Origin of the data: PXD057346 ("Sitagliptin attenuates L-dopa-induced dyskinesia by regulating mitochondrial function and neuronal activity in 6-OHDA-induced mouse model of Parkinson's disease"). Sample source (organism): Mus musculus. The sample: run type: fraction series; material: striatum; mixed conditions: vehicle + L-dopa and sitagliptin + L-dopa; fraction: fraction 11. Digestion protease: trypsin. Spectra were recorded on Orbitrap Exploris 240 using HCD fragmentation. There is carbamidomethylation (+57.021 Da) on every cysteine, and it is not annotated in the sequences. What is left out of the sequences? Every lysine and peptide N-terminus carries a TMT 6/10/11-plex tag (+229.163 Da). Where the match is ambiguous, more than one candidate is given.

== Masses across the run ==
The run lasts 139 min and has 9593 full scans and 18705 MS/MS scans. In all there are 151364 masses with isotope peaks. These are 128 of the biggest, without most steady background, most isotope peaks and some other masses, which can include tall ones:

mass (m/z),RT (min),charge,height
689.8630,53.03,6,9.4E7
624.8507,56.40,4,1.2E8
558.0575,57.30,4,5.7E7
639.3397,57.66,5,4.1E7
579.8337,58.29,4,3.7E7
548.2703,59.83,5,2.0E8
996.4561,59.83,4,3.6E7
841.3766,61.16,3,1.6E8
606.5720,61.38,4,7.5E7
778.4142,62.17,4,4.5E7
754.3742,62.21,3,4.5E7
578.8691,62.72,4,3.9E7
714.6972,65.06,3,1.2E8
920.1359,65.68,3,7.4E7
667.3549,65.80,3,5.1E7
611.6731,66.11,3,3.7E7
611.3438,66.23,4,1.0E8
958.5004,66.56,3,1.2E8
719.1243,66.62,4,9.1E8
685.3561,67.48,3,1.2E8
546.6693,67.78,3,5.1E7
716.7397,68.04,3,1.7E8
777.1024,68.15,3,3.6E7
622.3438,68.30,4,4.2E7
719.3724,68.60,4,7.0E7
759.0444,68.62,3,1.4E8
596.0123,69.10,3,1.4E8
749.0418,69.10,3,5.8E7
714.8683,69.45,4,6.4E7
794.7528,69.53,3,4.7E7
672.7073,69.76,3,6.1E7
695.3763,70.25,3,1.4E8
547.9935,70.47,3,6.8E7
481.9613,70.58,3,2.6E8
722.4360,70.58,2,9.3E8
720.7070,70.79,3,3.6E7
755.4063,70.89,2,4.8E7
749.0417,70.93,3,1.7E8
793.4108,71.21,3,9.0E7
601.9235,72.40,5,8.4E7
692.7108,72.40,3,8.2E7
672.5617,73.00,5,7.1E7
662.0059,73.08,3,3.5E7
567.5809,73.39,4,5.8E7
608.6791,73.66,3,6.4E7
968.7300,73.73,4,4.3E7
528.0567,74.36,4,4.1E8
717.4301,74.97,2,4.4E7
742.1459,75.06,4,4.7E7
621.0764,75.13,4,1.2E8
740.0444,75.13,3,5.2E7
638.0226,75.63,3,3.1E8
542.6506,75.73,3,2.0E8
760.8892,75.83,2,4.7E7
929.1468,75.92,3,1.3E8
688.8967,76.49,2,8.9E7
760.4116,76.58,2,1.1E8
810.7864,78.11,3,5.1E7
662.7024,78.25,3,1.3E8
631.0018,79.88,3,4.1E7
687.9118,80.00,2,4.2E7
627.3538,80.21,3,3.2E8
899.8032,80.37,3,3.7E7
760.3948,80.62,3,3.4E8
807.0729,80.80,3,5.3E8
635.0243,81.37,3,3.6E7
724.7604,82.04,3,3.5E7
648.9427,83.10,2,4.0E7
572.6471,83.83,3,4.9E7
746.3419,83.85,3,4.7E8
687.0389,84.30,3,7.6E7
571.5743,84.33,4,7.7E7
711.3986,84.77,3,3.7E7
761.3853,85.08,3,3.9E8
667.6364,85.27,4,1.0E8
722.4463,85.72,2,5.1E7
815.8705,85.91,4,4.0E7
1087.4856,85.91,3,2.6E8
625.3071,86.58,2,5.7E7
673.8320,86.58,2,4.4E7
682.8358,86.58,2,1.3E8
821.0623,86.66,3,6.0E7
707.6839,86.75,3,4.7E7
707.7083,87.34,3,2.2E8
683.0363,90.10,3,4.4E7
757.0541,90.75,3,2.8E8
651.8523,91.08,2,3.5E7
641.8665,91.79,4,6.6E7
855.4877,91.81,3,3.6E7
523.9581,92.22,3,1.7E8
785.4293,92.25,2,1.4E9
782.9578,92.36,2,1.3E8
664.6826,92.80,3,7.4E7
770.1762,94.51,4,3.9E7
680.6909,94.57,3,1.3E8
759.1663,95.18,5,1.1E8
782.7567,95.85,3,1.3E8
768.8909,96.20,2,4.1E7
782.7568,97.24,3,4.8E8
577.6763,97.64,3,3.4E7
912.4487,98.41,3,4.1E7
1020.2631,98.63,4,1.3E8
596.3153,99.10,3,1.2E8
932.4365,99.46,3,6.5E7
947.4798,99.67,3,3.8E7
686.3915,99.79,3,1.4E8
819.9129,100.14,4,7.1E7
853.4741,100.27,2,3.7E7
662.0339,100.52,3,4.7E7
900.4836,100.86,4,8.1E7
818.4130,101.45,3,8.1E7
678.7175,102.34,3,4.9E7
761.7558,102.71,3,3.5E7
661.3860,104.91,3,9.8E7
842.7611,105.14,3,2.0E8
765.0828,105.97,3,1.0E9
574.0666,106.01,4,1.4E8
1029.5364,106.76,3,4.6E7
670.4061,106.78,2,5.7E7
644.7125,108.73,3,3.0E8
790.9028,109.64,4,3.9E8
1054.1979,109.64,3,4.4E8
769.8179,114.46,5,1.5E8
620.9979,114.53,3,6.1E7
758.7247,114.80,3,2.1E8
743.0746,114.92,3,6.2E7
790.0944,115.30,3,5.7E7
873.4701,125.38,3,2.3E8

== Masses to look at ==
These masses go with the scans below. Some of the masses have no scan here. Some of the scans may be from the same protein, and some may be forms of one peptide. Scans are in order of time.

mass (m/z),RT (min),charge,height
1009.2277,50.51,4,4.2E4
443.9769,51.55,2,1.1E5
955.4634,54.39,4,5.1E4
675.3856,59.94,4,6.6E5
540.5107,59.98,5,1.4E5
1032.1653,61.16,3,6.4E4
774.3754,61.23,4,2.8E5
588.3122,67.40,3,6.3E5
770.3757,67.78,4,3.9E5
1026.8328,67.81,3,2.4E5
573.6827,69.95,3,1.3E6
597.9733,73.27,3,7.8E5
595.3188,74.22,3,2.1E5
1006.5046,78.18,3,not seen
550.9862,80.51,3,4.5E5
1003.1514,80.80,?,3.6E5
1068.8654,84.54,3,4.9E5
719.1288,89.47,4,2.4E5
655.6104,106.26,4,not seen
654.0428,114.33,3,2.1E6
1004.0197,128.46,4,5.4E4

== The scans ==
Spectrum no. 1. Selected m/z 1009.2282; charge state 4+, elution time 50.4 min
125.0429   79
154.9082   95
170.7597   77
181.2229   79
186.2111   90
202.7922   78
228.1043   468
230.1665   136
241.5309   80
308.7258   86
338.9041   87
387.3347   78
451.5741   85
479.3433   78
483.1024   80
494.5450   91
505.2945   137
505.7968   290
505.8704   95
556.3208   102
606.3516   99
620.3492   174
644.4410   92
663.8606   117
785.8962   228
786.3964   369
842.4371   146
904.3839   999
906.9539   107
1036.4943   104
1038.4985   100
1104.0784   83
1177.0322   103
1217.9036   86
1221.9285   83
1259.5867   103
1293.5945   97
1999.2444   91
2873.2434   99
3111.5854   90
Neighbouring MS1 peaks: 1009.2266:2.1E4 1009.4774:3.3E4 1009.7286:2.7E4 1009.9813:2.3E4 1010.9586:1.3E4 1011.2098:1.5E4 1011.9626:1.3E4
Plausible peptides:
1. GKPGPDTQSEDIEEEEVKEETDPSEEESAR - about even
Peaks accounted for: [(904.3839, "y8"), (644.4410, "b2"), (505.7968, "b6(2+)"), (556.3208, "b7(2+)"), (620.3492, "b8(2+)"), (663.8606, "b9(2+)"), (785.8962, "b11(2+)"), (842.4371, "b12(2+)"), (906.9539, "b13(2+)"), (230.1665, "cleaved tag"), (786.3964, "b11(2+)+i")]

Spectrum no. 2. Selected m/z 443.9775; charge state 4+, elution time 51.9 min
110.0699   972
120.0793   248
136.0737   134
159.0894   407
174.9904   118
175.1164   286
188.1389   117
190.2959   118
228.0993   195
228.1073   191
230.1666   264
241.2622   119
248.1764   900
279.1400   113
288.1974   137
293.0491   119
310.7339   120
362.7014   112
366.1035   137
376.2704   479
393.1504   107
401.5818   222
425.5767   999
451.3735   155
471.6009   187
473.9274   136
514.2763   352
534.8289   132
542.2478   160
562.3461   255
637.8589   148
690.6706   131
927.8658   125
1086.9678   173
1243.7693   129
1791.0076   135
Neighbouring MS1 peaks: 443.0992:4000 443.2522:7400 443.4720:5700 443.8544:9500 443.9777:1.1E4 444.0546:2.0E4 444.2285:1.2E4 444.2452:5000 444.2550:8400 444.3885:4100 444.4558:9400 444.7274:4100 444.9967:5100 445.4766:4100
Plausible peptides: unidentified

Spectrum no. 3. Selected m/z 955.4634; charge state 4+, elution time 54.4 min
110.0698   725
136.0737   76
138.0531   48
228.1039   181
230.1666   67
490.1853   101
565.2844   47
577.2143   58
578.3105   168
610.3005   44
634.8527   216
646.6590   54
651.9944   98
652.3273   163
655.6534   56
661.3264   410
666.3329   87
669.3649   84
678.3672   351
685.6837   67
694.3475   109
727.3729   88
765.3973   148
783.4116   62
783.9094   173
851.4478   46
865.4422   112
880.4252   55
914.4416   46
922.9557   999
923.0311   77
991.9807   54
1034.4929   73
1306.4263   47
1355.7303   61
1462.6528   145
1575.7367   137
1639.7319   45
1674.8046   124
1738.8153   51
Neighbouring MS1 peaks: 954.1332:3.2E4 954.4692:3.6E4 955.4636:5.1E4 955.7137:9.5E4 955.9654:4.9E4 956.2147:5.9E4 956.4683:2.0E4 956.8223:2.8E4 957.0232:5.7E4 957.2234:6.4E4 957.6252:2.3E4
Plausible peptides:
1. TERPVNSAALSPNYDHVVLGGGQEAM[+15.9949]DVTTTSTR - highly likely
Peaks accounted for: [(565.2844, "y5"), (666.3329, "y6"), (765.3973, "y7"), (880.4252, "y8"), (1639.7319, "y16"), (1738.8153, "y17"), (578.3105, "b9(2+)"), (634.8527, "b10(2+)"), (1355.7303, "b11"), (678.3672, "b11(2+)"), (783.9094, "b13(2+)"), (865.4422, "b14(2+)"), (922.9557, "b15(2+)"), (661.3264, "b16(3+)"), (694.3475, "b17(3+)"), (727.3729, "b18(3+)"), (1034.4929, "y10-CH4SO"), (1462.6528, "y15-CH4SO"), (1575.7367, "y16-CH4SO"), (1674.8046, "y17-CH4SO"), (669.3649, "b11-H2O(2+)"), (914.4416, "b15-NH3(2+)"), (490.1853, "int PNYD"), (110.0698, "H immonium"), (136.0737, "Y immonium"), (230.1666, "cleaved tag")]

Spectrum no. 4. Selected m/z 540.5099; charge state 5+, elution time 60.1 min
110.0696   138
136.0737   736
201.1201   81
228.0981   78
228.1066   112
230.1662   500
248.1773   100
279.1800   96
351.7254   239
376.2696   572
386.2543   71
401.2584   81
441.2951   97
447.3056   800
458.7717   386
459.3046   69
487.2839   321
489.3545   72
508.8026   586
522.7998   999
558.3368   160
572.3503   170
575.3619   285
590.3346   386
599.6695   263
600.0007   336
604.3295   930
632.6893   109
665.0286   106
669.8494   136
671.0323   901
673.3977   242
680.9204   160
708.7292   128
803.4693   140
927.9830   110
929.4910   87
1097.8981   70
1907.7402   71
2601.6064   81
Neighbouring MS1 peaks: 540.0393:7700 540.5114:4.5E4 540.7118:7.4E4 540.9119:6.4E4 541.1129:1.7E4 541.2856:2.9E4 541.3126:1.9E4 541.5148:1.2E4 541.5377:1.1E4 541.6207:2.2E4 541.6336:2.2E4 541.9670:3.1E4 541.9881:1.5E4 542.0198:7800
Plausible peptides:
1. KDVDGAYMTKVDLQAK - almost certain
Peaks accounted for: [(376.2696, "y1"), (447.3056, "y2"), (575.3619, "y3"), (803.4693, "y5"), (680.9204, "y8(2+)"), (351.7254, "b2(2+)"), (401.2584, "b3(2+)"), (458.7717, "b4(2+)"), (487.2839, "b5(2+)"), (522.7998, "b6(2+)"), (604.3295, "b7(2+)"), (669.8494, "b8(2+)"), (599.6695, "b10(3+)"), (632.6893, "b11(3+)"), (671.0323, "b12(3+)"), (708.7292, "b13(3+)"), (558.3368, "y3-NH3"), (441.2951, "int TK-H2O"), (459.3046, "int TK"), (572.3503, "int KVD"), (673.3977, "int TKVD"), (136.0737, "Y immonium"), (230.1662, "cleaved tag"), (600.0007, "b10(3+)+i")]

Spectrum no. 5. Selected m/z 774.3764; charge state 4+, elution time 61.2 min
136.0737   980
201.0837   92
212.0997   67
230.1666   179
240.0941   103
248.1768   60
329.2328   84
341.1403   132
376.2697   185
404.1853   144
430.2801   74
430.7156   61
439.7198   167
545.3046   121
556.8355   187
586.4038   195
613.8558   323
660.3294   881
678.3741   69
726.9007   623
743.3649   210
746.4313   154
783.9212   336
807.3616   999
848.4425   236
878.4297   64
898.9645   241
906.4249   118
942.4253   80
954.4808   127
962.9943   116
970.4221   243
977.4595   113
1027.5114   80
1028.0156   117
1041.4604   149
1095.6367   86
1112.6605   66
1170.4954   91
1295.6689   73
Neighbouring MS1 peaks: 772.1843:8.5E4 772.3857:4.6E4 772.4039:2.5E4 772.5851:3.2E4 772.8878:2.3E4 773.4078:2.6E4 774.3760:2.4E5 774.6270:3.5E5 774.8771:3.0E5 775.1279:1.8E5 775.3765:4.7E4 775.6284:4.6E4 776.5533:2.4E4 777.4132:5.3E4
Plausible peptides:
1. VTDDM[+15.9949]YAEQTENPENPLRCPIK - almost certain
Peaks accounted for: [(376.2697, "y1"), (586.4038, "y3"), (746.4313, "y4"), (1112.6605, "y7"), (556.8355, "y7(2+)"), (613.8558, "y8(2+)"), (678.3741, "y9(2+)"), (726.9007, "y10(2+)"), (783.9212, "y11(2+)"), (848.4425, "y12(2+)"), (898.9645, "y13(2+)"), (962.9943, "y14(2+)"), (1027.5114, "y15(2+)"), (329.2328, "b1"), (430.2801, "b2"), (545.3046, "b3"), (660.3294, "b4"), (807.3616, "b5"), (970.4221, "b6"), (1041.4604, "b7"), (1170.4954, "b8"), (1095.6367, "y7-NH3"), (954.4808, "y14-NH3(2+)"), (743.3649, "b5-CH4SO"), (906.4249, "b6-CH4SO"), (977.4595, "b7-CH4SO"), (942.4253, "a6"), (201.0837, "int AE"), (212.0997, "int NP"), (341.1403, "int ENP"), (136.0737, "Y immonium"), (230.1666, "cleaved tag"), (1028.0156, "y15(2+)+i")]

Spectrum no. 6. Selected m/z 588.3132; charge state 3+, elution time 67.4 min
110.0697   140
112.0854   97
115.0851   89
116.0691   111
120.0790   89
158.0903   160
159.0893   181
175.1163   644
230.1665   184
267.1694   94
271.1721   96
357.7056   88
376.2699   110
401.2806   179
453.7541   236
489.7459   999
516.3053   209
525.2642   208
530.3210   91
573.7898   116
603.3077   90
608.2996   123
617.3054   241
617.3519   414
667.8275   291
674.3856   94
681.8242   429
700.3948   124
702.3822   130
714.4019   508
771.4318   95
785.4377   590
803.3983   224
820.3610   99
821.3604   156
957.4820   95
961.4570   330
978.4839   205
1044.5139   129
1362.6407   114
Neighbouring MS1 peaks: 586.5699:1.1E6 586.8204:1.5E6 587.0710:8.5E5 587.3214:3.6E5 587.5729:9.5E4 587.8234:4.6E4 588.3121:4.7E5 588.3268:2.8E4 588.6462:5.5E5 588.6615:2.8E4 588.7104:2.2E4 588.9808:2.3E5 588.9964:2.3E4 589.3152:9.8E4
Plausible peptides:
1. FRWSGDAPSELLR - almost certain
Peaks accounted for: [(175.1163, "y1"), (401.2806, "y3"), (530.3210, "y4"), (617.3519, "y5"), (714.4019, "y6"), (357.7056, "y6(2+)"), (785.4377, "y7"), (957.4820, "y9"), (1044.5139, "y10"), (267.1694, "b2(2+)"), (978.4839, "b6"), (489.7459, "b6(2+)"), (525.2642, "b7(2+)"), (573.7898, "b8(2+)"), (617.3054, "b9(2+)"), (1362.6407, "b10"), (681.8242, "b10(2+)"), (158.0903, "y1-NH3"), (271.1721, "y2-NH3"), (516.3053, "b2-NH3"), (702.3822, "b3-NH3"), (961.4570, "b6-NH3"), (608.2996, "b9-H2O(2+)"), (112.0854, "R-NH3 immonium"), (120.0790, "F immonium"), (159.0893, "W immonium"), (230.1665, "cleaved tag")]

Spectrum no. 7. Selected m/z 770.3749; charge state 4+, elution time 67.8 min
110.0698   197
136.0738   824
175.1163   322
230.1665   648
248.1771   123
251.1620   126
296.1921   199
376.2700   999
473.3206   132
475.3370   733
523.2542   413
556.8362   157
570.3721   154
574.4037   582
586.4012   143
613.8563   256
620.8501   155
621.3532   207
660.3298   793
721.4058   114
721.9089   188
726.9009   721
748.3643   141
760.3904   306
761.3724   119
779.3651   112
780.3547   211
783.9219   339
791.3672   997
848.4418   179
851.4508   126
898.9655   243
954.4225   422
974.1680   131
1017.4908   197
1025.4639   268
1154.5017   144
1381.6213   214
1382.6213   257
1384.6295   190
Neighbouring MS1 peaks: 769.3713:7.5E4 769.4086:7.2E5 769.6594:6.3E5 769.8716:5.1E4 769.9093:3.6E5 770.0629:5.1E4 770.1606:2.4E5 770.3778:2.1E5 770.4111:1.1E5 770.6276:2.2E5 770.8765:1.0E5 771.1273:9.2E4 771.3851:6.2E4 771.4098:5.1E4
Relative to scan 5, this peptide measures about 16.01 Da lighter. Recurring here: that scan's y1, y3, y7(2+), y8(2+), y10(2+), y11(2+), y12(2+) and y13(2+). Shifted by that mass: that scan's b5 to 791.3672, b6 to 954.4225, b7 to 1025.4639, b8 to 1154.5017.
Plausible peptides:
1. VTDDMYAEQTENPENPLRCPIK - almost certain
Peaks accounted for: [(376.2700, "y1"), (586.4012, "y3"), (556.8362, "y7(2+)"), (613.8563, "y8(2+)"), (726.9009, "y10(2+)"), (783.9219, "y11(2+)"), (848.4418, "y12(2+)"), (898.9655, "y13(2+)"), (660.3298, "b4"), (791.3672, "b5"), (954.4225, "b6"), (1025.4639, "b7"), (1154.5017, "b8"), (136.0738, "Y immonium"), (230.1665, "cleaved tag")]

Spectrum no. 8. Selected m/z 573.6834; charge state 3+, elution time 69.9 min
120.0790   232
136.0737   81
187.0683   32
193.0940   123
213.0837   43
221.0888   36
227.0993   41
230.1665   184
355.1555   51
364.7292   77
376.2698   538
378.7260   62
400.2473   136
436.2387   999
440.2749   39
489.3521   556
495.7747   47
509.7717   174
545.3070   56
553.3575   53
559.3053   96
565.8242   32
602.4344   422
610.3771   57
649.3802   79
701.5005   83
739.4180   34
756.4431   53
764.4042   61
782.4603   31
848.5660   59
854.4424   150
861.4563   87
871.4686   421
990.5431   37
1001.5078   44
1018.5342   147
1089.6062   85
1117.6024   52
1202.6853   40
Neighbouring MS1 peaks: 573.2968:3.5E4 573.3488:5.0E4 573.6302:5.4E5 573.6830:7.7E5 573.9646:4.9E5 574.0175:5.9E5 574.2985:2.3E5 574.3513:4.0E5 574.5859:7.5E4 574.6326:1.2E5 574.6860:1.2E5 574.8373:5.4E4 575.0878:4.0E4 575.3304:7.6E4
Plausible peptides:
1. RAIGEDFVLLK - almost certain
Peaks accounted for: [(376.2698, "y1"), (489.3521, "y2"), (602.4344, "y3"), (701.5005, "y4"), (848.5660, "y5"), (756.4431, "b5"), (378.7260, "b5(2+)"), (871.4686, "b6"), (436.2387, "b6(2+)"), (1018.5342, "b7"), (509.7717, "b7(2+)"), (1117.6024, "b8"), (559.3053, "b8(2+)"), (440.2749, "b2-NH3"), (553.3575, "b3-NH3"), (610.3771, "b4-NH3"), (739.4180, "b5-NH3"), (854.4424, "b6-NH3"), (1001.5078, "b7-NH3"), (990.5431, "a7"), (1089.6062, "a8"), (187.0683, "int GE"), (120.0790, "F immonium"), (230.1665, "cleaved tag")]

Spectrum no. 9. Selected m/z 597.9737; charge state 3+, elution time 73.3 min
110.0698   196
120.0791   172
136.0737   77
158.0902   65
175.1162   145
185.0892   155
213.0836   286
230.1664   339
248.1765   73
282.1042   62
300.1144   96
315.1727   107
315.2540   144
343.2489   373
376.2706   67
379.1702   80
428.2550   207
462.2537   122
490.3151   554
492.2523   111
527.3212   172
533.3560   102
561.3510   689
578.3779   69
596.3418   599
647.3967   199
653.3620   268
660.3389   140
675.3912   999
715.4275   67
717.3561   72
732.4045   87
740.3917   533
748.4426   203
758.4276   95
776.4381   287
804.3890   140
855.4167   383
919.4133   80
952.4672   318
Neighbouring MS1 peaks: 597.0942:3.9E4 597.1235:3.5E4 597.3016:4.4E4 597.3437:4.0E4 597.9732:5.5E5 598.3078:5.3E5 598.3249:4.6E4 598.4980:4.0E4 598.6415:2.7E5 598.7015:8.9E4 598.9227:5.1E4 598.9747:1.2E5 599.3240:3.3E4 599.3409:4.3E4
Plausible peptides: unidentified

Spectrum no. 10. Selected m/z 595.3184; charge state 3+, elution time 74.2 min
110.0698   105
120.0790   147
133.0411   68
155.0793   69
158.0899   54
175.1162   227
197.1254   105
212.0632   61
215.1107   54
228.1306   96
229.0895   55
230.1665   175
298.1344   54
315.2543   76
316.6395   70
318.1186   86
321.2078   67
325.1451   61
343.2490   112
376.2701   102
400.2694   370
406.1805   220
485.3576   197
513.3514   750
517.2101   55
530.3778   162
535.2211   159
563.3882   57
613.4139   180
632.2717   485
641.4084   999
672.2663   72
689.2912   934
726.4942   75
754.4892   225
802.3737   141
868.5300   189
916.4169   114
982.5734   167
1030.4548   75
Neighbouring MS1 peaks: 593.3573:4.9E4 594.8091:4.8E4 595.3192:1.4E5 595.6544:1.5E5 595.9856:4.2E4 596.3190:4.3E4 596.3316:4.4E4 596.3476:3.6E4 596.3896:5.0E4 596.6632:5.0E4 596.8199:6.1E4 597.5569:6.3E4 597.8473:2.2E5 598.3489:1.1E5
Plausible peptides:
1. LGLQLNNLGPEACR - almost certain
Peaks accounted for: [(175.1162, "y1"), (406.1805, "y3"), (535.2211, "y4"), (632.2717, "y5"), (316.6395, "y5(2+)"), (689.2912, "y6"), (802.3737, "y7"), (916.4169, "y8"), (1030.4548, "y9"), (343.2490, "b1"), (400.2694, "b2"), (513.3514, "b3"), (641.4084, "b4"), (754.4892, "b5"), (868.5300, "b6"), (982.5734, "b7"), (158.0899, "y1-NH3"), (318.1186, "y2-NH3"), (517.2101, "y4-H2O"), (672.2663, "y6-NH3"), (315.2543, "a1"), (485.3576, "a3"), (613.4139, "a4"), (726.4942, "a5"), (155.0793, "int GP"), (228.1306, "int LN"), (229.0895, "int NN"), (298.1344, "int PEA"), (133.0411, "C(cam) immonium"), (230.1665, "cleaved tag")]

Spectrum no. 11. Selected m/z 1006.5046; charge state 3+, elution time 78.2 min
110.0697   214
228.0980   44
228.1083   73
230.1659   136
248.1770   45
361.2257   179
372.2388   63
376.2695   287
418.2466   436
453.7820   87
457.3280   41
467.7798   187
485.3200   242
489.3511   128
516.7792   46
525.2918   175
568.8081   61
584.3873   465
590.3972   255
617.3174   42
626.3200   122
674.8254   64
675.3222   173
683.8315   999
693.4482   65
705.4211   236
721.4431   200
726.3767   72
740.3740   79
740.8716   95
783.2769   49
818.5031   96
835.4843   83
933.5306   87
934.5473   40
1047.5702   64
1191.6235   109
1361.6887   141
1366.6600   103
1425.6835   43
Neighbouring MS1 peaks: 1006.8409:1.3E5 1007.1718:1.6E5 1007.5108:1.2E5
Plausible peptides:
1. AAIVHNVDSDDLISM[+15.9949]GSNDIDTLK - almost certain
Peaks accounted for: [(376.2695, "y1"), (489.3511, "y2"), (590.3972, "y3"), (705.4211, "y4"), (818.5031, "y5"), (933.5306, "y6"), (1047.5702, "y7"), (1191.6235, "y9"), (1425.6835, "y11"), (372.2388, "b2"), (485.3200, "b3"), (584.3873, "b4"), (721.4431, "b5"), (361.2257, "b5(2+)"), (835.4843, "b6"), (418.2466, "b6(2+)"), (934.5473, "b7"), (467.7798, "b7(2+)"), (525.2918, "b8(2+)"), (568.8081, "b9(2+)"), (626.3200, "b10(2+)"), (1366.6600, "b11"), (683.8315, "b11(2+)"), (740.3740, "b12(2+)"), (1361.6887, "y11-CH4SO"), (516.7792, "b8-NH3(2+)"), (617.3174, "b10-H2O(2+)"), (674.8254, "b11-H2O(2+)"), (675.3222, "b11-NH3(2+)"), (457.3280, "a3"), (693.4482, "a5"), (110.0697, "H immonium"), (230.1659, "cleaved tag"), (740.8716, "b12(2+)+i")]

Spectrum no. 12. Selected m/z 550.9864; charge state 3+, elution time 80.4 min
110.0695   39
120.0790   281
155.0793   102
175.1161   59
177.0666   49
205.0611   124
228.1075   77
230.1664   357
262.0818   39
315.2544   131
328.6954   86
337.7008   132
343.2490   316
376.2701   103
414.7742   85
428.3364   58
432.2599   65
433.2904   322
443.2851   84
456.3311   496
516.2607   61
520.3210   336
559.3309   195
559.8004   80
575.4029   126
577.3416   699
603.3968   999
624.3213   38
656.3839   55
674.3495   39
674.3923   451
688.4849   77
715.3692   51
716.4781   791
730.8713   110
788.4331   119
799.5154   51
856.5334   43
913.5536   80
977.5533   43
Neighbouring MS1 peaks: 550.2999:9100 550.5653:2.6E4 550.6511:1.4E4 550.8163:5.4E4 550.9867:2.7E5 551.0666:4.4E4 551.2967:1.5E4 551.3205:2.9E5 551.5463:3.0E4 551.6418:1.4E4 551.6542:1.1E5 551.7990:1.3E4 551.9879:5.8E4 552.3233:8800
Plausible peptides:
1. IIFLM[+15.9949]GGPGSGK - almost certain
Peaks accounted for: [(376.2701, "y1"), (433.2904, "y2"), (520.3210, "y3"), (577.3416, "y4"), (674.3923, "y5"), (337.7008, "y5(2+)"), (788.4331, "y7"), (343.2490, "b1"), (456.3311, "b2"), (603.3968, "b3"), (716.4781, "b4"), (977.5533, "b7"), (559.3309, "y4-H2O"), (656.3839, "y5-H2O"), (328.6954, "y5-H2O(2+)"), (516.2607, "y9-NH3(2+)"), (799.5154, "b5-CH4SO"), (856.5334, "b6-CH4SO"), (913.5536, "b7-CH4SO"), (315.2544, "a1"), (428.3364, "a2"), (575.4029, "a3"), (688.4849, "a4"), (155.0793, "int GP"), (177.0666, "int M[+15.9949]G-CO"), (205.0611, "int M[+15.9949]G"), (262.0818, "int M[+15.9949]GG"), (120.0790, "F immonium"), (230.1664, "cleaved tag")]

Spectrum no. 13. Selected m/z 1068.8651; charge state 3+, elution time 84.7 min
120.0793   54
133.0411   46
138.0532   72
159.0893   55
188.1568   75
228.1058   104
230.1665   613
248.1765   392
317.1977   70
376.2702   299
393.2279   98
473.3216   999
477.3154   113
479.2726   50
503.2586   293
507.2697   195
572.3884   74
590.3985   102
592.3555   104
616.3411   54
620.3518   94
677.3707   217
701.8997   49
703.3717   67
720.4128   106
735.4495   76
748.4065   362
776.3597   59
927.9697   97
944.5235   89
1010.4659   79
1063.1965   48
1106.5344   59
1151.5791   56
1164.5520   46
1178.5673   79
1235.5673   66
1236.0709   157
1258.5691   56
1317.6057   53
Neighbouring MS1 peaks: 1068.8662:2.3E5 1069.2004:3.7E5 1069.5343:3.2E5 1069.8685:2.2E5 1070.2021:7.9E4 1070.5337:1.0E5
Plausible peptides:
1. SADLSFCQQERLPMTFQSCVITK - almost certain
Peaks accounted for: [(376.2702, "y1"), (477.3154, "y2"), (590.3985, "y3"), (317.1977, "b1"), (503.2586, "b3"), (616.3411, "b4"), (703.3717, "b5"), (1010.4659, "b7"), (776.3597, "b11(2+)"), (1258.5691, "b19(2+)"), (572.3884, "y3-H2O"), (1063.1965, "parent-NH3(3+)"), (120.0793, "F immonium"), (133.0411, "C(cam) immonium"), (230.1665, "cleaved tag")]

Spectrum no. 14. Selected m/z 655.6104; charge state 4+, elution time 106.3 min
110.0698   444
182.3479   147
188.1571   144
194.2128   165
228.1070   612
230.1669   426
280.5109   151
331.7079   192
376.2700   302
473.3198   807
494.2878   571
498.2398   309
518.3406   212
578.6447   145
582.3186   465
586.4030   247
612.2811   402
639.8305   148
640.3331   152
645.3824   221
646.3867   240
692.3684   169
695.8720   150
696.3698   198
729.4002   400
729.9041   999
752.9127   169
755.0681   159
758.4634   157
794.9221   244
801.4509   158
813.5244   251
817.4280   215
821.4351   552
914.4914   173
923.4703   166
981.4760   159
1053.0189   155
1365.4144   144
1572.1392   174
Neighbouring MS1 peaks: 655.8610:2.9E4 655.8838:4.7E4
Plausible peptides:
1. YLRIPDEIIDMVREEAAK - highly likely
Peaks accounted for: [(376.2700, "y1"), (518.3406, "y3"), (695.8720, "y10(2+)"), (331.7079, "b3(2+)"), (494.2878, "b6(2+)"), (729.4002, "b10(2+)"), (794.9221, "b11(2+)"), (645.3824, "b3-NH3"), (758.4634, "b4-NH3"), (230.1669, "cleaved tag"), (696.3698, "y10(2+)+i")]

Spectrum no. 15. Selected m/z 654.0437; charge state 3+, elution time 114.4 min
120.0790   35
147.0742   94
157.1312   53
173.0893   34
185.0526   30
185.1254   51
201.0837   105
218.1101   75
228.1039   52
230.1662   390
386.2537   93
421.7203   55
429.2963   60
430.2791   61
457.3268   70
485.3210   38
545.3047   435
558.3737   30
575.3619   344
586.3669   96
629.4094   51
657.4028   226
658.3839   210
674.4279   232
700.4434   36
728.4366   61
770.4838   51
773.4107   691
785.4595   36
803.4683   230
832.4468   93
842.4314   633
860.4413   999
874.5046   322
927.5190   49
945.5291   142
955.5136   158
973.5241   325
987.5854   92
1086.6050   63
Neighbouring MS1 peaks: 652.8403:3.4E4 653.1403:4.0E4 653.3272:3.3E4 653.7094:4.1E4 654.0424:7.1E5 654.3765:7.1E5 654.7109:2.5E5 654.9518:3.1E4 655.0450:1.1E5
Plausible peptides:
1. SLDLDSIIAEVKAQ - almost certain
Peaks accounted for: [(147.0742, "y1"), (218.1101, "y2"), (575.3619, "y3"), (674.4279, "y4"), (803.4683, "y5"), (874.5046, "y6"), (987.5854, "y7"), (430.2791, "b2"), (545.3047, "b3"), (658.3839, "b4"), (773.4107, "b5"), (860.4413, "b6"), (973.5241, "b7"), (1086.6050, "b8"), (201.0837, "y2-NH3"), (657.4028, "y4-NH3"), (785.4595, "y5-H2O"), (842.4314, "b6-H2O"), (955.5136, "b7-H2O"), (832.4468, "a6"), (945.5291, "a7"), (157.1312, "int IA-CO"), (185.1254, "int IA"), (429.2963, "int KA"), (457.3268, "int VK"), (586.3669, "int EVK"), (230.1662, "cleaved tag")]

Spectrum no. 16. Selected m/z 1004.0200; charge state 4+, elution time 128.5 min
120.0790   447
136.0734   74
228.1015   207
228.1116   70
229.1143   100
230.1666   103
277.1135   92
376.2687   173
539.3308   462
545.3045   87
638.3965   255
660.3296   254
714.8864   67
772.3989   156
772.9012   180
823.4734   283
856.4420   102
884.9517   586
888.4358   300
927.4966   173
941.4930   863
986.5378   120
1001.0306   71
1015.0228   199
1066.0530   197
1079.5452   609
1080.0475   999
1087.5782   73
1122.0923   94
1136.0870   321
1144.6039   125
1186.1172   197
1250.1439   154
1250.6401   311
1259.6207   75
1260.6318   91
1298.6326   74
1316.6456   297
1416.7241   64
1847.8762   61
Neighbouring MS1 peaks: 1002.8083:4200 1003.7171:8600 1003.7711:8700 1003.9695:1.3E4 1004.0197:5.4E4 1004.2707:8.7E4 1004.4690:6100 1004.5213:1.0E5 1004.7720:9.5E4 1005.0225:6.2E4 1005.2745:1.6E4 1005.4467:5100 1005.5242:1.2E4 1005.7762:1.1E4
Plausible peptides:
1. SLDDIDLSALRDPAGIFELVEVVGN[+0.9840]GTYGQVYK - highly likely
Peaks accounted for: [(376.2687, "y1"), (539.3308, "y2"), (638.3965, "y3"), (823.4734, "y5"), (986.5378, "y6"), (1087.5782, "y7"), (1144.6039, "y8"), (1259.6207, "y9"), (1316.6456, "y10"), (545.3045, "b3"), (660.3296, "b4"), (888.4358, "b6"), (714.8864, "b11(2+)"), (772.3989, "b12(2+)"), (856.4420, "b14(2+)"), (884.9517, "b15(2+)"), (941.4930, "b16(2+)"), (1015.0228, "b17(2+)"), (1079.5452, "b18(2+)"), (1136.0870, "b19(2+)"), (1250.1439, "b21(2+)"), (1298.6326, "y10-H2O"), (229.1143, "int LD"), (277.1135, "int FE"), (120.0790, "F immonium"), (136.0734, "Y immonium"), (230.1666, "cleaved tag"), (772.9012, "b12(2+)+i"), (1080.0475, "b18(2+)+i"), (1250.6401, "b21(2+)+i"), (1260.6318, "y9+i")]

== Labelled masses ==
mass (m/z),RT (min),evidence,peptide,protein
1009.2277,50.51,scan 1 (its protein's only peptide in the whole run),GKPGPDTQSEDIEEEEVKEETDPSEEESAR (uncertain),"Bms1, if the peptide is right (rests on one peptide)"
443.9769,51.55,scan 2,unassigned,-
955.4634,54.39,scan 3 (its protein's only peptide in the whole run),TERPVNSAALSPNYDHVVLGGGQEAM[+15.9949]DVTTTSTR,Eif3i (rests on one peptide)
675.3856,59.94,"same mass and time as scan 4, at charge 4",KDVDGAYMTKVDLQAK,"KRT1 of Homo sapiens (or a close relative), a contaminant"
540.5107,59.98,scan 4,KDVDGAYMTKVDLQAK,"KRT1 of Homo sapiens (or a close relative), a contaminant"
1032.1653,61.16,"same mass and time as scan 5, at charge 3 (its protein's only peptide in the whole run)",VTDDM[+15.9949]YAEQTENPENPLRCPIK,Qrich1 (rests on one peptide)
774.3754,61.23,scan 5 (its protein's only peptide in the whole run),VTDDM[+15.9949]YAEQTENPENPLRCPIK,Qrich1 (rests on one peptide)
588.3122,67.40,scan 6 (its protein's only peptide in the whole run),FRWSGDAPSELLR,Dnajc12 (rests on one peptide)
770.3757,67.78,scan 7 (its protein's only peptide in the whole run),VTDDMYAEQTENPENPLRCPIK,Qrich1 (rests on one peptide)
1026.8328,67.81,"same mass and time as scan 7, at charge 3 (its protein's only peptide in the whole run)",VTDDMYAEQTENPENPLRCPIK,Qrich1 (rests on one peptide)
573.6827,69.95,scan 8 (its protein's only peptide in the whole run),RAIGEDFVLLK,Mink1 (rests on one peptide)
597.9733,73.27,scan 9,unassigned,-
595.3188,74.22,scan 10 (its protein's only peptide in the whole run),LGLQLNNLGPEACR,Nlrx1 (rests on one peptide)
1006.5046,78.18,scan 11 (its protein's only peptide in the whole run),AAIVHNVDSDDLISM[+15.9949]GSNDIDTLK,Rnf13 (rests on one peptide)
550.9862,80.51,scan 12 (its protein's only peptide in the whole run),IIFLM[+15.9949]GGPGSGK,Ak5 (rests on one peptide)
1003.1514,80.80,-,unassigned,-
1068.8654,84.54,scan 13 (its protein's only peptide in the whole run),SADLSFCQQERLPMTFQSCVITK,Thsd7a (rests on one peptide)
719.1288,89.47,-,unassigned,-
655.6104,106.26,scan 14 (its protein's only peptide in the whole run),YLRIPDEIIDMVREEAAK,Lsm4 (rests on one peptide)
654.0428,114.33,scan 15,SLDLDSIIAEVKAQ,"KRT1 of Homo sapiens (or a close relative), a contaminant"
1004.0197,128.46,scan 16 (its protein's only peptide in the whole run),SLDDIDLSALRDPAGIFELVEVVGN[+0.9840]GTYGQVYK,Mink1 (rests on one peptide)

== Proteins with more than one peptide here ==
- Scans 4 and 15: 2 peptides of Keratin, type II cytoskeletal 1 (KRT1, P04264, Homo sapiens), a common contaminant. These scans cover residues 289-304 and 344-357 of its 644 residues. 1 of the peptides could also come from a close relative.
- Scans 8 and 16: 2 peptides of Misshapen-like kinase 1 (Mink1, Q9JM52). These scans cover residues 9-41 and 772-782 of its 1308 residues.